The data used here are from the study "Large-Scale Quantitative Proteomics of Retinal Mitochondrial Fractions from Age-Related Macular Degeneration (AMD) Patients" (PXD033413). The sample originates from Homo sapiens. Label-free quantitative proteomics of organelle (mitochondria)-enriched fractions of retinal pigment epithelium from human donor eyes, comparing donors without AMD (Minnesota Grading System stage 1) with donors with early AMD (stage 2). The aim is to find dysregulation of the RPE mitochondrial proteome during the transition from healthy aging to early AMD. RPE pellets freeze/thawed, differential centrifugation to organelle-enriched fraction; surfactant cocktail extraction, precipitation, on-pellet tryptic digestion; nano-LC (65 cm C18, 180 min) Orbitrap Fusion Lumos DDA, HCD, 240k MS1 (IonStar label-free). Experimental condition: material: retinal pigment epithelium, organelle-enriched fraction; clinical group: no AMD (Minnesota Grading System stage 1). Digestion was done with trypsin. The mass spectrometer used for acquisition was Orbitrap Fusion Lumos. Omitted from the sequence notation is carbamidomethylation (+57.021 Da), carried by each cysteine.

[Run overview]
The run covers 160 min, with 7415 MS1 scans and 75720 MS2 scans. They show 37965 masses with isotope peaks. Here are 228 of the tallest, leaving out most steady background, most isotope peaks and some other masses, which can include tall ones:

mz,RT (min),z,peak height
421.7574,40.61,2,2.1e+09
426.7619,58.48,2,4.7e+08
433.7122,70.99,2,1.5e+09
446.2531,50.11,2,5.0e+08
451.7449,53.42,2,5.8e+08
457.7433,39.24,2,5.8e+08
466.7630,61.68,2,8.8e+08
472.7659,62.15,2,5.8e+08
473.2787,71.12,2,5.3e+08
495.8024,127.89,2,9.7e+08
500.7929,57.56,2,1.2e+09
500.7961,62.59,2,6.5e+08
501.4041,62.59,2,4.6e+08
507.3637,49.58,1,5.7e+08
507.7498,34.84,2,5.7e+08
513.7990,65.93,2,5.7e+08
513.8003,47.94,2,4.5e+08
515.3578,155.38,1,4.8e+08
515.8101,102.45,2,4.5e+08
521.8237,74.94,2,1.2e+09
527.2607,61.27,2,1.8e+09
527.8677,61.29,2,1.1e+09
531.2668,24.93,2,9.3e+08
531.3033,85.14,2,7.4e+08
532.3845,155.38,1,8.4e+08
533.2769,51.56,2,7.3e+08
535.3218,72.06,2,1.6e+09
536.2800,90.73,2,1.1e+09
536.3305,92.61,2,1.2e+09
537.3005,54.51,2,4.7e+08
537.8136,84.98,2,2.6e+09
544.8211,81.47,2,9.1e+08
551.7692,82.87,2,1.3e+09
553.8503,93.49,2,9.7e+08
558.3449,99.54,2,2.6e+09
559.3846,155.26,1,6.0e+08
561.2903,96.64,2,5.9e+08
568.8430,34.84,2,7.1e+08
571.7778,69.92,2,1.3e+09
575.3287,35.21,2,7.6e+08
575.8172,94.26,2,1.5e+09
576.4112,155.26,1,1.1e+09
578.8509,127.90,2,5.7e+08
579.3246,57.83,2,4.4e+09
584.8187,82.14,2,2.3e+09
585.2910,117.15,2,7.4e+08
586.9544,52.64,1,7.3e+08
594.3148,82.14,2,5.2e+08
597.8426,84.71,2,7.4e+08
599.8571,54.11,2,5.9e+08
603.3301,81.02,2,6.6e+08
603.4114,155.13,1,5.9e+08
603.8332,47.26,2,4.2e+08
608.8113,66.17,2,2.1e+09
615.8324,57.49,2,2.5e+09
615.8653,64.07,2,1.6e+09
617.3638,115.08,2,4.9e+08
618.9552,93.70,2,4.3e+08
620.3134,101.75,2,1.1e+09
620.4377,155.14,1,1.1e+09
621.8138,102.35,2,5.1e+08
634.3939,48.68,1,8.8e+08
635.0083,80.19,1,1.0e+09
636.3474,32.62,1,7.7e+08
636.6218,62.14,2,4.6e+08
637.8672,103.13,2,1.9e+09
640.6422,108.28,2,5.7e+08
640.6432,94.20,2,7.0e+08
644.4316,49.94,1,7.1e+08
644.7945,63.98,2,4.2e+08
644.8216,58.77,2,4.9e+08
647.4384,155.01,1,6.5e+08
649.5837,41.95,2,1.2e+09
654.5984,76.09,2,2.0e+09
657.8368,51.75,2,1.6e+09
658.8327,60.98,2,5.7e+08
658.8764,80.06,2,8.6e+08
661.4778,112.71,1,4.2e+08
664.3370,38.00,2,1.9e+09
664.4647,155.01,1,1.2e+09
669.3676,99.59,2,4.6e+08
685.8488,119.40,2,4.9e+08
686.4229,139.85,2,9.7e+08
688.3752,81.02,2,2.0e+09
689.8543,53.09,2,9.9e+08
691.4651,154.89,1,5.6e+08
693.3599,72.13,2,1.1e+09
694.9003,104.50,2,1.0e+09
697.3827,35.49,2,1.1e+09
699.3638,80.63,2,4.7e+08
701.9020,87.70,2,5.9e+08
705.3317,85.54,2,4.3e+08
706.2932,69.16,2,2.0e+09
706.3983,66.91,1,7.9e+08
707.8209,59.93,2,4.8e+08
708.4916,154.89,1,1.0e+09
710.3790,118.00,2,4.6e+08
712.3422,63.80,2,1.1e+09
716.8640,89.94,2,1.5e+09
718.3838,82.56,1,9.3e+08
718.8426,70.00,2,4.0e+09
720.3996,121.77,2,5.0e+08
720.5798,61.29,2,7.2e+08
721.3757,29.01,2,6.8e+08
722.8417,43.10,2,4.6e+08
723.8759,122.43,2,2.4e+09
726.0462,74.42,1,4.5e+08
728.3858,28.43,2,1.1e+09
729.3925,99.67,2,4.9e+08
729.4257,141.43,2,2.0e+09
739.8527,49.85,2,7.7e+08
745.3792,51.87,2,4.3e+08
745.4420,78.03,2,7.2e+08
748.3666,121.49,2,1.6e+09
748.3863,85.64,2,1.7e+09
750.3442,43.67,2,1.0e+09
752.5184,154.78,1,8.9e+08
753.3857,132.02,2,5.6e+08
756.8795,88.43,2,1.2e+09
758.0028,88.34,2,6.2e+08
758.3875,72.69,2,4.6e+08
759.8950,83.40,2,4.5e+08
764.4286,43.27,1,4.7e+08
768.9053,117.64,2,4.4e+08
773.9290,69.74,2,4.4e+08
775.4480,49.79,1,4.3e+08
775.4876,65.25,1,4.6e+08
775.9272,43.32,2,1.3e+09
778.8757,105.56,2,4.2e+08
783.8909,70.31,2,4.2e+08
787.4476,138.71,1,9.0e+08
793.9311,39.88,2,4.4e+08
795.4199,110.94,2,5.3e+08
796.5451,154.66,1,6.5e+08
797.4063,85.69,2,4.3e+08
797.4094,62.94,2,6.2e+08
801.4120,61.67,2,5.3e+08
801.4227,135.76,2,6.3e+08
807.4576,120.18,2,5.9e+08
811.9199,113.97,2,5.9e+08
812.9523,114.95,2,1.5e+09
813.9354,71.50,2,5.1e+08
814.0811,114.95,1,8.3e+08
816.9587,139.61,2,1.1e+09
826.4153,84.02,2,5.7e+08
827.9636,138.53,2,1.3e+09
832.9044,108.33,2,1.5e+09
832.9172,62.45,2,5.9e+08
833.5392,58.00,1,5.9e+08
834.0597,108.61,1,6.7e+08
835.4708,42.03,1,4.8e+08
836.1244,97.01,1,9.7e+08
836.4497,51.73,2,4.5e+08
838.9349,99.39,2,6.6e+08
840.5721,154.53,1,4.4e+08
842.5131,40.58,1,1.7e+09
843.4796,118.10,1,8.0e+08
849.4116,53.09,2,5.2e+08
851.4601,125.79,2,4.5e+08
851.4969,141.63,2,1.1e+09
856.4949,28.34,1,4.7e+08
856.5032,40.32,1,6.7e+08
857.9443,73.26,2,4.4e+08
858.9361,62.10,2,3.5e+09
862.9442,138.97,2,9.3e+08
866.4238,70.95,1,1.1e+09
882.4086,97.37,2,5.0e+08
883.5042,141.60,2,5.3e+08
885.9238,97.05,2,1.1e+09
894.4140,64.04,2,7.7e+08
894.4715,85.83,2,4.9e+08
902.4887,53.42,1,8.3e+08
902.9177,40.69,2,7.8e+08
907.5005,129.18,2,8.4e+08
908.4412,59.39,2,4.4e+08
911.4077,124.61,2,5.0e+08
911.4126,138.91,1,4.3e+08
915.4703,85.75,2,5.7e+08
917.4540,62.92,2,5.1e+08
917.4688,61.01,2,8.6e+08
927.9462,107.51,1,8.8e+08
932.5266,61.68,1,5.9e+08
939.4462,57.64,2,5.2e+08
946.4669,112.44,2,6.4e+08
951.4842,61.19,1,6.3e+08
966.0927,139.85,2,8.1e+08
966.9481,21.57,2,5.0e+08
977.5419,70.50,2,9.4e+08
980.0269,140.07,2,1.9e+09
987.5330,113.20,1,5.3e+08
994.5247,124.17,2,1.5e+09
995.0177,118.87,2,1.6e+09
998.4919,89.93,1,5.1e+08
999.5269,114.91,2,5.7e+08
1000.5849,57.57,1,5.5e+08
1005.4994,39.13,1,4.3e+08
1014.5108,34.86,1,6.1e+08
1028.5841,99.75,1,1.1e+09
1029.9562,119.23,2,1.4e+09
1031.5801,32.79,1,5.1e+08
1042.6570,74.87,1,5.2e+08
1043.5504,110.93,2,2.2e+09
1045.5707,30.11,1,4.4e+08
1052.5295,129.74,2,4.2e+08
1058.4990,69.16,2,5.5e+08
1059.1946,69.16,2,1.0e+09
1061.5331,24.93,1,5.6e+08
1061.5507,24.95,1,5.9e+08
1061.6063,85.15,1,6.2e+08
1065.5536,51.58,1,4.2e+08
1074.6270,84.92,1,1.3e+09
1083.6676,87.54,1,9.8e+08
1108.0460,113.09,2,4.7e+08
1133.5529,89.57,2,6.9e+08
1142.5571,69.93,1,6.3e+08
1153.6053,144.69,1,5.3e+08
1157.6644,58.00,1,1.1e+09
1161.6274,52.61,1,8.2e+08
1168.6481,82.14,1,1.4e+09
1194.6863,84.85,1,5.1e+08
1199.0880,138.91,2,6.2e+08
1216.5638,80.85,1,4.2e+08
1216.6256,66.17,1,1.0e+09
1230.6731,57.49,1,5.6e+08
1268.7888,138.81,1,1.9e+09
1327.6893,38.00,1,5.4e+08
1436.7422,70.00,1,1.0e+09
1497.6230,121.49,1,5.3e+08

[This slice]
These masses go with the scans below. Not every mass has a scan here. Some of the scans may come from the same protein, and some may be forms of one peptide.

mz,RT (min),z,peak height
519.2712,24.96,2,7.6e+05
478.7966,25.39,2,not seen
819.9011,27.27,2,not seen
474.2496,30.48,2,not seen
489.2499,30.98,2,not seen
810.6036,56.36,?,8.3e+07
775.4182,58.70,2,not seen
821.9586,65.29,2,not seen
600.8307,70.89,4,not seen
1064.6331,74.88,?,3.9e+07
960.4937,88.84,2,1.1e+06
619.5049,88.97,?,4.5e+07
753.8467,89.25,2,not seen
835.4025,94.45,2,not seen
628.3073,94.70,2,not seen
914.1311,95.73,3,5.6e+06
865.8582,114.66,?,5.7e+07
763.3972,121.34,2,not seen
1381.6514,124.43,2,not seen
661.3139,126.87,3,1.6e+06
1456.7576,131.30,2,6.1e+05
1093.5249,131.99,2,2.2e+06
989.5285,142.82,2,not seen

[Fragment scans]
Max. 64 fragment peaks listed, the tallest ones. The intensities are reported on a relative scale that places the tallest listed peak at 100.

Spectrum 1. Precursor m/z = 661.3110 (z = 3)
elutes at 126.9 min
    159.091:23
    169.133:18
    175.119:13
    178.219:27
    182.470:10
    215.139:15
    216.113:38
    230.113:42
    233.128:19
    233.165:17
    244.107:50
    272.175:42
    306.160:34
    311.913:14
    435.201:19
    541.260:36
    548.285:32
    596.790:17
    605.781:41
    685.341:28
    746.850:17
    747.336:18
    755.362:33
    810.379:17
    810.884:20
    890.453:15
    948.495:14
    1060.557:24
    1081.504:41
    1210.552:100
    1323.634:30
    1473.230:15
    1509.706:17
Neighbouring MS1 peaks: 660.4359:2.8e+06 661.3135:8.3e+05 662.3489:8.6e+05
Peptide call: GWTQWIEGD(-h2o)ELHLEMR
Conf.: likely, 75%
Also possible: GWTQWIEGDE(-h2o)LHLEMR [unlikely, 10%]
Identified fragments (top candidate): 1210.552 = y10; 244.107 = b2; 230.113 = internal-TQ; 1081.504 = y9; 605.781 = y10^2; 216.113 = a2; 541.260 = y9^2; 306.160 = y2; 755.362 = y12^2; 548.285 = y4; 1323.634 = y11; 685.341 = y5; 159.091 = Imm-W; 810.884 = y13-NH3^2; 435.201 = y3; 746.850 = y12-NH3^2; 1509.706 = y12; 810.379 = y13-H2O^2; 175.119 = y1

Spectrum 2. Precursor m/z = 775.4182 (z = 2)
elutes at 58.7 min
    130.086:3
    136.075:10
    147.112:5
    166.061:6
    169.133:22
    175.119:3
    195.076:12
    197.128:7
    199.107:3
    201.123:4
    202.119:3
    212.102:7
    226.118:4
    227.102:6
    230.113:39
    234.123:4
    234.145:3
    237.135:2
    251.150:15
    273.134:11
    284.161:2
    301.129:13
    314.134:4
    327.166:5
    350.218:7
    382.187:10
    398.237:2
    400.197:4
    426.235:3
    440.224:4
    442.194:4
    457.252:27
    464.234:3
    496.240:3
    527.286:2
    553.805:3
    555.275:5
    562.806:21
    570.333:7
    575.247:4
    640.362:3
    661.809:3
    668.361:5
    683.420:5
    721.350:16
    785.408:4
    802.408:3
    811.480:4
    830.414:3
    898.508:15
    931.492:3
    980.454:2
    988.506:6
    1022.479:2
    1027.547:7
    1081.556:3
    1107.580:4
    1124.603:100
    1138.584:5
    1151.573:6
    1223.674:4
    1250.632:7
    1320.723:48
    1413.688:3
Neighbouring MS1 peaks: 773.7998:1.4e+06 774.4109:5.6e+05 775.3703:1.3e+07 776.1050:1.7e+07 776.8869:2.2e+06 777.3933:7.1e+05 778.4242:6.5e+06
Peptide call: TQPVPESQLLPGQR
Conf.: confident, 99%
Identified fragments: 1124.603 = y10; 1320.723 = y12; 230.113 = b2; 457.252 = y4; 169.133 = internal-PV-CO; 562.806 = y10^2; 721.350 = b7-H2O; 898.508 = y8; 197.128 = internal-PV; 212.102 = b2-H2O; 570.333 = y5; 1027.547 = y9; 227.102 = internal-PE; 555.275 = internal-PESQL; 668.361 = internal-PESQLL; 327.166 = b3; 683.420 = y6; 440.224 = y4-NH3; 226.118 = internal-QP; 811.480 = y7; 314.134 = internal-PES; 1223.674 = y11; 1107.580 = y10-NH3; 442.194 = internal-PESQ; 175.119 = y1; 426.235 = b4; 199.107 = internal-PE-CO; 553.805 = y10-H2O^2; 202.119 = a2; 398.237 = a4
Likely also present: HYVYGPLPQSFDK (2+), giving 147.112 = y1; 301.129 = b2; 400.197 = b3; 496.240 = y4; 830.414 = b7; 931.492 = y8; 988.506 = y9; 1151.573 = y10; 1250.632 = y11

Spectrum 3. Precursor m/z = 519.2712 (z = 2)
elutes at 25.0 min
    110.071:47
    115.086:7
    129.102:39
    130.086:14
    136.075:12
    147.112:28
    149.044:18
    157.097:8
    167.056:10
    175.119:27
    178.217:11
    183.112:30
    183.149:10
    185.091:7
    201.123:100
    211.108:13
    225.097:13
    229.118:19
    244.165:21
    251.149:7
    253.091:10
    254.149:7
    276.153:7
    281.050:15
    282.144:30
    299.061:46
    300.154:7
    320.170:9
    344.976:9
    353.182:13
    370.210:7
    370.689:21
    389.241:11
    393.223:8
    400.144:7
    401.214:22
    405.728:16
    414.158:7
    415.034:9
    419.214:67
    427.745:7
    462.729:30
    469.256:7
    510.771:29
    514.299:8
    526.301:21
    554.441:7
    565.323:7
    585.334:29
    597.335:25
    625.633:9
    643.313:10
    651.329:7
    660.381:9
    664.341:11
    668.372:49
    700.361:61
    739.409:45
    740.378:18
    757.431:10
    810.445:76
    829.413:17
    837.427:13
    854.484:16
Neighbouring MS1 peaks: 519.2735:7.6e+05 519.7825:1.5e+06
Peptide call: LSHDALPER
Conf.: confident, 99%
Identified fragments: 201.123 = b2; 419.214 = y7^2; 700.361 = y6; 110.071 = Imm-H; 462.729 = y8^2; 183.112 = b2-H2O; 585.334 = y5; 175.119 = y1; 401.214 = y3; 837.427 = y7; 320.170 = b3-H2O; 514.299 = y4
Likely also present: EVAAAAHLEK (2+), giving 147.112 = y1; 229.118 = b2; 276.153 = y2; 300.154 = b3; 389.241 = y3; 526.301 = y4; 597.335 = y5; 668.372 = y6; 739.409 = y7; 810.445 = y8

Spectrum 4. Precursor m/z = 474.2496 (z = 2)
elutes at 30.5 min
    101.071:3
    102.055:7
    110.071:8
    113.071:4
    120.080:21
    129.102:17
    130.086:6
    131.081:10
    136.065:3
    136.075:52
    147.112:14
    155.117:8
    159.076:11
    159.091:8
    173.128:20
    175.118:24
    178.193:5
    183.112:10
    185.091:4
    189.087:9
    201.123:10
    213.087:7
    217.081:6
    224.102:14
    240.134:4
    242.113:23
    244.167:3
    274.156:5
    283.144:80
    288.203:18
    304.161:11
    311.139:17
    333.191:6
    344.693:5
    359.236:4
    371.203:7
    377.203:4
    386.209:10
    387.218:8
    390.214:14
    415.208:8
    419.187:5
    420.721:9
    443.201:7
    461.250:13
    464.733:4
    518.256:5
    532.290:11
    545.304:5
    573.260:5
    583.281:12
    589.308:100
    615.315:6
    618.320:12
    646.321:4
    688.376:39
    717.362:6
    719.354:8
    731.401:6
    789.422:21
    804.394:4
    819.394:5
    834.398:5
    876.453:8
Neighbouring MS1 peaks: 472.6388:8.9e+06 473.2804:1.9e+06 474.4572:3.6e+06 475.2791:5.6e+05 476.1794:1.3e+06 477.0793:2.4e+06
Peptide call: ASTVGAAGWK
Conf.: confident, 99%
Identified fragments: 589.308 = y6; 688.376 = y7; 242.113 = b3-H2O; 789.422 = y8; 129.102 = y1-H2O; 390.214 = y3; 147.112 = y1; 461.250 = y4; 159.076 = b2; 532.290 = y5; 131.081 = a2; 386.209 = y8-H2O^2; 876.453 = y9; 159.091 = Imm-W; 615.315 = b8; 333.191 = y2; 130.086 = y1-NH3; 344.693 = y7^2

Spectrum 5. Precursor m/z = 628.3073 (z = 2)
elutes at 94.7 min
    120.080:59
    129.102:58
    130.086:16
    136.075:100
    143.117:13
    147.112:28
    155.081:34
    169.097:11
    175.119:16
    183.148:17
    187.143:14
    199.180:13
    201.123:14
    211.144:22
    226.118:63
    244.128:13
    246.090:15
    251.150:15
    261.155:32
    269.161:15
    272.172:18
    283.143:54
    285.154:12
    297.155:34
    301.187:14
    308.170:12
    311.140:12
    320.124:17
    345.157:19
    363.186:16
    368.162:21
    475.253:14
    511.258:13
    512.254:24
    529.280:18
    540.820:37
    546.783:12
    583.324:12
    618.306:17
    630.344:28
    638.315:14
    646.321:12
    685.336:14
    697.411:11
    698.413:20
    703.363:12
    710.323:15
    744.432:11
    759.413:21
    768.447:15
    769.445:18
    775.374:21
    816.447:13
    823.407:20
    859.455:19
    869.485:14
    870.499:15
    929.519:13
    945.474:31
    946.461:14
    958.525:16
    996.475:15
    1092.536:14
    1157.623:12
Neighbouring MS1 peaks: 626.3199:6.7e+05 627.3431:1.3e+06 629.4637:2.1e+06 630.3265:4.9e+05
Peptide call: YFGLHYVDNK
Conf.: confident, 99%
Identified fragments: 136.075 = Imm-Y; 120.080 = Imm-F; 129.102 = y1-H2O; 283.143 = a2; 261.155 = y2; 945.474 = y8; 147.112 = y1; 368.162 = b3; 775.374 = y6; 618.306 = b5; 130.086 = y1-NH3; 1092.536 = y9; 475.253 = y4; 638.315 = y5; 244.128 = y2-NH3; 311.140 = b2; 308.170 = internal-GLH; 546.783 = y9^2

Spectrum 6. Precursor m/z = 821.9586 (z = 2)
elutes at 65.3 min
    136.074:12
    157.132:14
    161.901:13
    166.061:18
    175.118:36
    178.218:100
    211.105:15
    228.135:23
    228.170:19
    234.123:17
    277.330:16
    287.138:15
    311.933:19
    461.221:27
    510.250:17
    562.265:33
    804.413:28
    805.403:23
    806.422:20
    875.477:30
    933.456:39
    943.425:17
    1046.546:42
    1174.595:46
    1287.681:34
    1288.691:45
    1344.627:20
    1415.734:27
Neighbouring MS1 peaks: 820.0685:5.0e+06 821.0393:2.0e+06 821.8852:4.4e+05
Peptide call: KVQIQLENLESSVR
Conf.: confident, 99%
Identified fragments: 1174.595 = y10; 1288.691 = y11 iso1; 1046.546 = y9; 933.456 = y8; 175.118 = y1; 1287.681 = y11; 804.413 = y7; 1415.734 = y12; 228.170 = b2

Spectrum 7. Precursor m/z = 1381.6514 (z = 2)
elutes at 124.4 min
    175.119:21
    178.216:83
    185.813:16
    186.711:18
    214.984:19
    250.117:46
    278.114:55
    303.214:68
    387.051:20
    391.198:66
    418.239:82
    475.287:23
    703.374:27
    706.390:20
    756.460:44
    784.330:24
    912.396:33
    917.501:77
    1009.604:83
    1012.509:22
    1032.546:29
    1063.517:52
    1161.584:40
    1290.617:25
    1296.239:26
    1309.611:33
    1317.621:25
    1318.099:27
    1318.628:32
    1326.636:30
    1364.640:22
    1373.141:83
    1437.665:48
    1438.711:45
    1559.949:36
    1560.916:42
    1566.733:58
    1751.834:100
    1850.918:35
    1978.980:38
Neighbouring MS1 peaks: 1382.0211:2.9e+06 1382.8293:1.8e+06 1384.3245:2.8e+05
Peptide call: NYIMDFQVGKEFEEDLTGIDDRK
Conf.: confident, 99%
Identified fragments: 1751.834 = y15; 1373.141 = precursor-NH3^2; 418.239 = y3; 917.501 = y8; 303.214 = y2; 391.198 = b3; 1566.733 = y13; 278.114 = b2; 1063.517 = y18^2; 1437.665 = y12; 250.117 = a2; 1161.584 = y10; 1978.980 = y17; 1850.918 = y16; 912.396 = b7; 1032.546 = y9; 703.374 = y6; 1290.617 = y11; 784.330 = b6

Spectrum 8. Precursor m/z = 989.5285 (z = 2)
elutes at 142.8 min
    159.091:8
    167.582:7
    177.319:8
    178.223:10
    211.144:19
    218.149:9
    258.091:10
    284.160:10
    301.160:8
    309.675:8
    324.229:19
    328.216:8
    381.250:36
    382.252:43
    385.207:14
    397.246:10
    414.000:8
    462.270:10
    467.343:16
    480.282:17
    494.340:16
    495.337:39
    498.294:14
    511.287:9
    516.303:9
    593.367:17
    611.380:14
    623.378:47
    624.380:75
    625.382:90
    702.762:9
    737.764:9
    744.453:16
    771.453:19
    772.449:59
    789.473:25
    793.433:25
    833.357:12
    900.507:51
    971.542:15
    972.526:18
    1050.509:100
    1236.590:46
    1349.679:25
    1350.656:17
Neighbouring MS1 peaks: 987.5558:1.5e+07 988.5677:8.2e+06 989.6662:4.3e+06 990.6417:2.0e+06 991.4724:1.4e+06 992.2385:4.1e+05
Peptide call: LSTLTLLWPCPMTFVAK
Conf.: probable, 90%
Identified fragments: 1050.509 = y9; 1236.590 = y10; 793.433 = y7; 1349.679 = y11; 498.294 = b5-H2O; 611.380 = b6-H2O; 397.246 = b4-H2O; 284.160 = b3-H2O; 218.149 = y2; 516.303 = b5; 159.091 = Imm-W

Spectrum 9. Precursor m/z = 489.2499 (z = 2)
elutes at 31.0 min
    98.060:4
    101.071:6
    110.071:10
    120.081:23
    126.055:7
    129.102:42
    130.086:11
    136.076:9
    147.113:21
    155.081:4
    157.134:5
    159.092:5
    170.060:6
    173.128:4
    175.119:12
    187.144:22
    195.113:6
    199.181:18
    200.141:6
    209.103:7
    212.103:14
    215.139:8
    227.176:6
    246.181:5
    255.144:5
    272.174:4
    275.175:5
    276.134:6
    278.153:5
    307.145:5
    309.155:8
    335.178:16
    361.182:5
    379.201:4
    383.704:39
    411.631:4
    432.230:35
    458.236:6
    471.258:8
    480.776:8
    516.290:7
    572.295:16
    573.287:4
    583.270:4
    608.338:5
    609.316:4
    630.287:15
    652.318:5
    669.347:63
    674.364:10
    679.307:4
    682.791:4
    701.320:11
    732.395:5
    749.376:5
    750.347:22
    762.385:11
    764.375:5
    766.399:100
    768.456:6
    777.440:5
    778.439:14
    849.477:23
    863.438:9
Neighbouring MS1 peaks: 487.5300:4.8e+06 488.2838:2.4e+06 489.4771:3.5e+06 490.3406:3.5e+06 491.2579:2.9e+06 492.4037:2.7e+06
Peptide call: GGPPPPNWR
Conf.: confident, 99%
Identified fragments: 766.399 = y6; 669.347 = y5; 383.704 = y6^2; 432.230 = y7^2; 335.178 = y5^2; 572.295 = y4; 212.103 = b3; 175.119 = y1; 309.155 = b4; 195.113 = internal-PP; 749.376 = y6-NH3; 652.318 = y5-NH3; 159.092 = Imm-W; 155.081 = internal-GP

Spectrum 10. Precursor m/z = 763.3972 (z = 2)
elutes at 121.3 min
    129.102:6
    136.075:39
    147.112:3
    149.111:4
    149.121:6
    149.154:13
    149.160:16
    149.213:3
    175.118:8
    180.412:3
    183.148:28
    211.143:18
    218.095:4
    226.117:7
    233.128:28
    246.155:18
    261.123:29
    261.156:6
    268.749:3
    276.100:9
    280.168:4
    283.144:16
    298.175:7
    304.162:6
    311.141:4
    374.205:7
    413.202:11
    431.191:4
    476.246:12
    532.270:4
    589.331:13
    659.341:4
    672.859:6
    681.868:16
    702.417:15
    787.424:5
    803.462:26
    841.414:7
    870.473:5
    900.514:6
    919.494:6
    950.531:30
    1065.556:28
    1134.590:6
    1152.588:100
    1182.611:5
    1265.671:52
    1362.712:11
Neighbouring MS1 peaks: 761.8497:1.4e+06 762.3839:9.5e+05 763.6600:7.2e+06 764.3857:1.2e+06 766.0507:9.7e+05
Peptide call: YPLSDFTLLTEAR
Conf.: confident, 99%
Identified fragments: 1152.588 = y10; 1265.671 = y11; 136.075 = Imm-Y; 950.531 = y8; 261.123 = b2; 1065.556 = y9; 183.148 = internal-PL-CO; 233.128 = a2; 803.462 = y7; 211.143 = internal-PL; 246.155 = y2; 681.868 = y12^2; 702.417 = y6; 589.331 = y5; 476.246 = y4; 1362.712 = y12; 413.202 = internal-PLSD; 175.118 = y1; 298.175 = internal-PLS; 374.205 = b3; 1134.590 = y10-H2O; 672.859 = y12-H2O^2; 280.168 = internal-PLS-H2O

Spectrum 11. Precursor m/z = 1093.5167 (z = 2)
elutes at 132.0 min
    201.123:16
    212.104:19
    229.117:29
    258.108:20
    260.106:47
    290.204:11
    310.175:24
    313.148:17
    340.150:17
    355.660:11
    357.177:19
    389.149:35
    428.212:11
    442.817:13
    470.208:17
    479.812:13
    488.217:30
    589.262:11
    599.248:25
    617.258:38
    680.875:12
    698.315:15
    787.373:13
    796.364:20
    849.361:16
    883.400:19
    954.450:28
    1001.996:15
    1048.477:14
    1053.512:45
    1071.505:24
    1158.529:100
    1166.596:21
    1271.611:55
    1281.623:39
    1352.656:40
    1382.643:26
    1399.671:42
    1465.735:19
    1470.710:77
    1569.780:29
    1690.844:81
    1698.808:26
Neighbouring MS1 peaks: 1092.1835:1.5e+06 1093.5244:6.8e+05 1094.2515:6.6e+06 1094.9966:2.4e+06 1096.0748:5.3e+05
Peptide call: EVMQEVAQLSQFDEELYK
Conf.: confident, 98%
Identified fragments: 1158.529 = y9; 1470.710 = y12; 1271.611 = y10; 260.106 = internal-MQ; 1399.671 = y11; 617.258 = b5; 389.149 = internal-MQE; 488.217 = b4; 1569.780 = y13; 229.117 = b2; 1698.808 = y14; 1382.643 = y11-NH3; 599.248 = b5-H2O; 310.175 = y2; 1071.505 = y8; 258.108 = internal-QE; 796.364 = y6; 357.177 = internal-QEV; 470.208 = b4-H2O; 201.123 = a2; 698.315 = b6-H2O; 589.262 = a5; 428.212 = internal-QEVA
Likely also present: IAPNTPQLADIVATGFSVCGR (2+), giving 954.450 = y9; 1053.512 = y10; 1166.596 = y11; 1281.623 = y12; 1352.656 = y13; 1465.735 = y14; 1690.844 = y16

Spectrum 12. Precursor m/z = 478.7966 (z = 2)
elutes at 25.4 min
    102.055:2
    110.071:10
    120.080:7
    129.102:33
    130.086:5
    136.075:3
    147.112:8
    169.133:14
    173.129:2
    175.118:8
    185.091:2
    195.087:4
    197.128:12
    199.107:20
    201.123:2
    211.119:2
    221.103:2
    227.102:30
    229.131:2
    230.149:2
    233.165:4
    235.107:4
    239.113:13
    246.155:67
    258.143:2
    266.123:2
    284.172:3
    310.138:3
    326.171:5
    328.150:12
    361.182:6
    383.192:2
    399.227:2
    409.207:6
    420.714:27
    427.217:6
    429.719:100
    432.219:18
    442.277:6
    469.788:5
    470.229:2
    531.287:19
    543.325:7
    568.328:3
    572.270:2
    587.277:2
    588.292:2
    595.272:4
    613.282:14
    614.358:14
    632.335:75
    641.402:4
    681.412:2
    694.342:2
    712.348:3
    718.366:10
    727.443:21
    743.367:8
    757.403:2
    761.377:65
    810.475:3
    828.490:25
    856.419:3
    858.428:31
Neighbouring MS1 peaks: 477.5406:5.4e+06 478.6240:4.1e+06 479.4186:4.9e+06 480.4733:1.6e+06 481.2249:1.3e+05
Peptide call: KTLATPAVR
Conf.: probable, 90%
Identified fragments: 828.490 = y8; 727.443 = y7; 614.358 = y6; 175.118 = y1; 543.325 = y5; 442.277 = y4; 469.788 = precursor-H2O^2; 810.475 = y8-H2O; 230.149 = b2
Likely also present: VPETVADAR (2+), giving 197.128 = b2; 246.155 = y2; 326.171 = b3; 361.182 = y3; 427.217 = b4; 432.219 = y4; 531.287 = y5; 632.335 = y6; 712.348 = b7; 761.377 = y7; 858.428 = y8

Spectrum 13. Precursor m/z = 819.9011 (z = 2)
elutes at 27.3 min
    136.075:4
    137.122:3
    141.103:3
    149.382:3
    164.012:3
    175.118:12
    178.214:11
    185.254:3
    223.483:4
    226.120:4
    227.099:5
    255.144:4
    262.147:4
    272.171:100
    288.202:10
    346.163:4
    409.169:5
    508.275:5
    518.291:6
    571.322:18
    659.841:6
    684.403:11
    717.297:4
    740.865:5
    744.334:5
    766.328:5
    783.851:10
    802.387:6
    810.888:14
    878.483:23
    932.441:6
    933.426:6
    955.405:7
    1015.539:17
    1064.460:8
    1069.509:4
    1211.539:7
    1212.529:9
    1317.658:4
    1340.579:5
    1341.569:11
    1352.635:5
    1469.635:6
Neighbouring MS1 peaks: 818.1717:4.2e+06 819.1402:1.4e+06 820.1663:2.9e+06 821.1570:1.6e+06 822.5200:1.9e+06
Peptide call: ASYSSQHGHLGPELR
Conf.: confident, 99%
Identified fragments: 878.483 = y8; 571.322 = y5; 1015.539 = y9; 810.888 = precursor-H2O^2; 175.118 = y1; 684.403 = y6; 288.202 = y2; 955.405 = b9; 740.865 = y13^2; 409.169 = b4; 508.275 = y9^2; 1317.658 = y12; 136.075 = Imm-Y

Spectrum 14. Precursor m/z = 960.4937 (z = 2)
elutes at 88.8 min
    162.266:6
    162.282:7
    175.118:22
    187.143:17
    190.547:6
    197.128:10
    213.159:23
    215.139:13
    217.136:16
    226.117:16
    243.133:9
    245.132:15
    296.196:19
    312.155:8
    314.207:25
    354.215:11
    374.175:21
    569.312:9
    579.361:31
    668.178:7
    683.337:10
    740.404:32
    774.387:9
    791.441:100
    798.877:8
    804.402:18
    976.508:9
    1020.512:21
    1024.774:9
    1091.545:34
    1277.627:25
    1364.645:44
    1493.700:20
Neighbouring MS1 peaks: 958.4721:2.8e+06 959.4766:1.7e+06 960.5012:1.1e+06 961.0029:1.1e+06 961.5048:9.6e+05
Peptide call: LVTLESWANDPDYLKR
Conf.: confident, 99%
Identified fragments: 791.441 = y6; 1364.645 = y11; 1091.545 = y9; 579.361 = y4; 314.207 = b3; 1277.627 = y10; 213.159 = b2; 175.118 = y1; 1020.512 = y8; 1493.700 = y12; 296.196 = b3-H2O; 187.143 = internal-TL-CO; 215.139 = internal-TL; 197.128 = internal-TL-H2O; 243.133 = internal-LE

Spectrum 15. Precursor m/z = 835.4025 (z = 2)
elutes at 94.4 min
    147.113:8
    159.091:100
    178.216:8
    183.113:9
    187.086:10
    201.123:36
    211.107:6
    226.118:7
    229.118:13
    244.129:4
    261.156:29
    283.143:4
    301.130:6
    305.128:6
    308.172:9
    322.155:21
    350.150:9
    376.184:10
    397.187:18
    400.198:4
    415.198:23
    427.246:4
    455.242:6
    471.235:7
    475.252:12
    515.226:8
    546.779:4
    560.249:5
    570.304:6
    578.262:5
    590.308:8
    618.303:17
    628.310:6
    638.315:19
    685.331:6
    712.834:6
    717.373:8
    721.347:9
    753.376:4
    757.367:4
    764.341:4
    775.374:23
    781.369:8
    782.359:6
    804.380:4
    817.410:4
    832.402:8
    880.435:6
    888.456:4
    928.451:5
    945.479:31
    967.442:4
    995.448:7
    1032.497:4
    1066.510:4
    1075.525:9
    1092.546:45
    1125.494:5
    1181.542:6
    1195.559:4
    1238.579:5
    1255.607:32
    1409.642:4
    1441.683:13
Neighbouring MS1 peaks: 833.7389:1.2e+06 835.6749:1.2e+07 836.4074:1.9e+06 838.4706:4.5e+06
Compared with scan 5, this peptide measures about 414.19 Da heavier. Recurring here: that scan's y1, y2, y4, y5, y6, y8, y9 and y9^2. Shifted by that mass: scan 5's b3 to 782.359 (b6 here), b5 to 1032.497 (b8 here).
Peptide call: EVWYFGLHYVDNK
Conf.: confident, 99%
Identified fragments: 159.091 = Imm-W; 1092.546 = y9; 201.123 = a2; 1255.607 = y10; 945.479 = y8; 261.156 = y2; 775.374 = y6; 415.198 = b3; 322.155 = internal-WY-CO; 638.315 = y5; 397.187 = b3-H2O; 229.118 = b2; 1441.683 = y11; 475.252 = y4; 376.184 = y3; 350.150 = internal-WY; 721.347 = y11^2; 1075.525 = y9-NH3; 308.172 = internal-GLH; 147.113 = y1; 515.226 = internal-HYVD; 471.235 = internal-GLHY; 301.130 = internal-HY; 712.834 = y11-NH3^2; 455.242 = internal-FGLH; 628.310 = y10^2; 211.107 = b2-H2O; 782.359 = b6; 1238.579 = y10-NH3; 578.262 = b4; 560.249 = b4-H2O; 928.451 = y8-NH3; 244.129 = y2-NH3; 888.456 = y7; 546.779 = y9^2; 1032.497 = b8; 400.198 = internal-HYV; 764.341 = b6-H2O; 757.367 = y6-H2O; 1409.642 = b11; 1195.559 = b9

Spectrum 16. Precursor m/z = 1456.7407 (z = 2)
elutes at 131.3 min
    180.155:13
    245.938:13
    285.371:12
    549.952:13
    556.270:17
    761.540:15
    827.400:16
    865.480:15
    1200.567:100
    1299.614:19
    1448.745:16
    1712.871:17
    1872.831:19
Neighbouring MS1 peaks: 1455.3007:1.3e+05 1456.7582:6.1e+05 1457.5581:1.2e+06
Peptide call: NPTDKPVIGISTYNIVPFEAGQYFNK
Conf.: possible, 60%
Identified fragments: 1200.567 = y10; 1299.614 = y11; 556.270 = b5; 827.400 = y7; 865.480 = b8

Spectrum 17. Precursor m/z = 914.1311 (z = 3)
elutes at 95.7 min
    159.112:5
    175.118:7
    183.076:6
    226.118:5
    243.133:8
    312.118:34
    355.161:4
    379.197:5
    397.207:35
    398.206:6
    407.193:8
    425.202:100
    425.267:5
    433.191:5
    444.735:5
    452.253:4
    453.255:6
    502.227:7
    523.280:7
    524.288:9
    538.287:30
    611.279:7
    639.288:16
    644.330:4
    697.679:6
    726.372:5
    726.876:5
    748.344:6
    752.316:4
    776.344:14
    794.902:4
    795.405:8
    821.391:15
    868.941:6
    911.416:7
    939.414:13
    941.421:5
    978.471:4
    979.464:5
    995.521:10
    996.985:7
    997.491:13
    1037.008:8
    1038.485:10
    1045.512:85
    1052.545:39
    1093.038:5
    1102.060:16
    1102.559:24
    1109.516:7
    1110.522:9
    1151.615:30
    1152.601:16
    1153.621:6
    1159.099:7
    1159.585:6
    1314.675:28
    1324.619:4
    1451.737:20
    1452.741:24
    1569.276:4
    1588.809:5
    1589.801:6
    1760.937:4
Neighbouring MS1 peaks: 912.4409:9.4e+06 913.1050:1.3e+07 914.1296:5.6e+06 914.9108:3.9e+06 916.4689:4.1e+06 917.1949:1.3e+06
Peptide call: (pyro)-QAELLLPGAEFHHYVGGPTETHVVR
Conf.: confident, 99%
Identified fragments: 425.202 = b4; 1045.512 = y19^2; 1052.545 = y10; 397.207 = a4; 312.118 = b3; 1151.615 = y11; 538.287 = b5; 1314.675 = y12; 1102.559 = y20^2 iso1; 1452.741 = y13 iso1; 1451.737 = y13; 1152.601 = b11; 639.288 = internal-PGAEFH; 1102.060 = y20^2; 997.491 = y18^2 iso1; 995.521 = y9; 1037.008 = y19-NH3^2; 795.405 = y14^2 iso1; 243.133 = internal-EL; 407.193 = b4-H2O; 996.985 = y18^2; 502.227 = internal-PGAEF; 175.118 = y1; 183.076 = b2; 1589.801 = y14 iso1; 1588.809 = y14; 226.118 = internal-PGA; 726.876 = y13^2 iso1; 726.372 = y13^2; 1093.038 = y20-H2O^2; 794.902 = y14^2; 355.161 = internal-PGAE

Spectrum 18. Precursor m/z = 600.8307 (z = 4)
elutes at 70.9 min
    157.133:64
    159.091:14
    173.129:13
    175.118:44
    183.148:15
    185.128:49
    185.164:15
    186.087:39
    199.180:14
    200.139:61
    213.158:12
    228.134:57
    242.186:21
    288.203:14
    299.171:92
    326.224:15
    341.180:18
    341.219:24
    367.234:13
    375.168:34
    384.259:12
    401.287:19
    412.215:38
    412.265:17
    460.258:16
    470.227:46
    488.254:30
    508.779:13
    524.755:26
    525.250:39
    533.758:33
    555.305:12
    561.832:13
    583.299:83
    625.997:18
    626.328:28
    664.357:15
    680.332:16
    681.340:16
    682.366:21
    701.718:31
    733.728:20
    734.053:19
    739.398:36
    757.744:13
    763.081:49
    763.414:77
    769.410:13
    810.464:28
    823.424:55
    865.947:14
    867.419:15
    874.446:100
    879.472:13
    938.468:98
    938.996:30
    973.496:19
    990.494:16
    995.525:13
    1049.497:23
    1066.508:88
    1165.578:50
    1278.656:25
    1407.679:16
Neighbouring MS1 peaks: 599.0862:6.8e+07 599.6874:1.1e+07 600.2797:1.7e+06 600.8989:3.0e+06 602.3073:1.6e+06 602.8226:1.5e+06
Peptide call: IANLLKPDKEIVQDGD(-h2o)HMIIR
Conf.: probable, 85%
Identified fragments: 874.446 = y15^2; 299.171 = b3; 1066.508 = y9; 583.299 = y10^2; 763.414 = y20^3 iso1; 157.133 = a2; 200.139 = internal-NL-CO; 228.134 = internal-NL; 823.424 = y7; 1165.578 = y10; 185.128 = b2; 763.081 = y20^3; 470.227 = internal-PDKE; 175.118 = y1; 525.250 = y9-NH3^2; 186.087 = internal-AN; 412.215 = y7^2; 739.398 = y19^3; 533.758 = y9^2; 626.328 = y16^3 iso1; 524.755 = y9-H2O^2; 1278.656 = y11; 341.219 = internal-NLL; 242.186 = internal-LK; 401.287 = y3; 341.180 = internal-KPD; 625.997 = y16^3; 185.164 = internal-IV-CO; 288.203 = y2; 561.832 = b10^2; 367.234 = b7-NH3^2; 213.158 = internal-IV; 384.259 = y3-NH3

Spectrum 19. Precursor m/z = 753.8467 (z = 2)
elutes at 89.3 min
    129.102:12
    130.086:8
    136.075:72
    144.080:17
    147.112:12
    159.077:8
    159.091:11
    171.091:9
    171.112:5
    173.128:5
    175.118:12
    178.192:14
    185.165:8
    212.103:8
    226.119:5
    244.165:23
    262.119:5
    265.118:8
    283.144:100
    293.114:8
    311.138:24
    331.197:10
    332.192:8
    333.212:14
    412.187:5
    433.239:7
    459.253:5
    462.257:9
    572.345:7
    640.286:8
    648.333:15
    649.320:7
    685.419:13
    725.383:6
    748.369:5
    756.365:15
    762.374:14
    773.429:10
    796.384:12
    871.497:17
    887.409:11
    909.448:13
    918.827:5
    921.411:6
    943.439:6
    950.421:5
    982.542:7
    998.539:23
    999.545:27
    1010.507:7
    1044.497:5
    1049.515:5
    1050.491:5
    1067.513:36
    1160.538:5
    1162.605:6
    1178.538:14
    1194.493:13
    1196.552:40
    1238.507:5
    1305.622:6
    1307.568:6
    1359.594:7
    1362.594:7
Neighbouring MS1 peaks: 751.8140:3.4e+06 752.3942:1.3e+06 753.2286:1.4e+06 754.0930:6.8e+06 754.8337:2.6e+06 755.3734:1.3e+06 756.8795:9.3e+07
Peptide call: FYEGTFNWESVK
Conf.: confident, 99%
Identified fragments: 283.144 = a2; 136.075 = Imm-Y; 1196.552 = y10; 1067.513 = y9; 311.138 = b2; 648.333 = y5; 762.374 = y6; 1178.538 = y10-H2O; 333.212 = y3; 909.448 = y7; 129.102 = y1-H2O; 147.112 = y1; 159.091 = Imm-W; 462.257 = y4; 265.118 = internal-YE-CO; 293.114 = internal-YE; 130.086 = y1-NH3; 412.187 = a3; 1050.491 = y9-NH3; 262.119 = internal-FN
Likely also present: ASADYQWLLQSPK (2+), giving 159.077 = b2; 244.165 = y2; 331.197 = y3; 459.253 = y4; 685.419 = y6; 871.497 = y7

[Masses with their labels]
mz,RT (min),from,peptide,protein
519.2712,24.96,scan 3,LSHDALPER,MAN2A2
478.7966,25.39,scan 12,KTLATPAVR,DBT
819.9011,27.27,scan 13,ASYSSQHGHLGPELR,CTNND2
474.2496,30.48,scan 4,ASTVGAAGWK,DUT
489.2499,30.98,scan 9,GGPPPPNWR,CTNND1
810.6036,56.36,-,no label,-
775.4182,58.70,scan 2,TQPVPESQLLPGQR,a variant or close relative of LYN
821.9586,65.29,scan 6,KVQIQLENLESSVR,PLXNB1
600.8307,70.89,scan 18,IANLLKPDKEIVQDGD(-h2o)HMIIR,RBP1
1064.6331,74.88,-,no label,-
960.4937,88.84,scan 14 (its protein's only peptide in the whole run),LVTLESWANDPDYLKR,RSPRY1 (rests on one peptide)
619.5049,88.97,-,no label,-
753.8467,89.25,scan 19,FYEGTFNWESVK,ARHGAP18
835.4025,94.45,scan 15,EVWYFGLHYVDNK,EZR
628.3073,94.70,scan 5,YFGLHYVDNK,EZR
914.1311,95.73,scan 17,(pyro)-QAELLLPGAEFHHYVGGPTETHVVR,TPP1
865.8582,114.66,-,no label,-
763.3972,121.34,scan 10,YPLSDFTLLTEAR,MAN2A2
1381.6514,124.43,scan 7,NYIMDFQVGKEFEEDLTGIDDRK,RBP1
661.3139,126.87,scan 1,GWTQWIEGD(-h2o)ELHLEMR (site uncertain),RBP1
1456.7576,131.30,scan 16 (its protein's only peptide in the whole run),NPTDKPVIGISTYNIVPFEAGQYFNK (uncertain),"COX11, if the peptide is right (rests on one peptide)"
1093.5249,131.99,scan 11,EVMQEVAQLSQFDEELYK,SARS1
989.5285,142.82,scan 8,LSTLTLLWPCPMTFVAK,DHX30

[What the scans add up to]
- Scans 1, 7 and 18: 3 peptides of Retinol-binding protein 1 (RBP1, P09455). These scans cover residues 33-53, 60-82 and 106-121 of its 135 residues.
- Scans 3 and 10: 2 peptides of Alpha-mannosidase 2x (MAN2A2, P49641). These scans cover residues 548-560 and 630-638 of its 1150 residues.
- Scans 5 and 15: 2 peptides of Ezrin (EZR, P15311). These scans cover residues 41-53 of its 586 residues.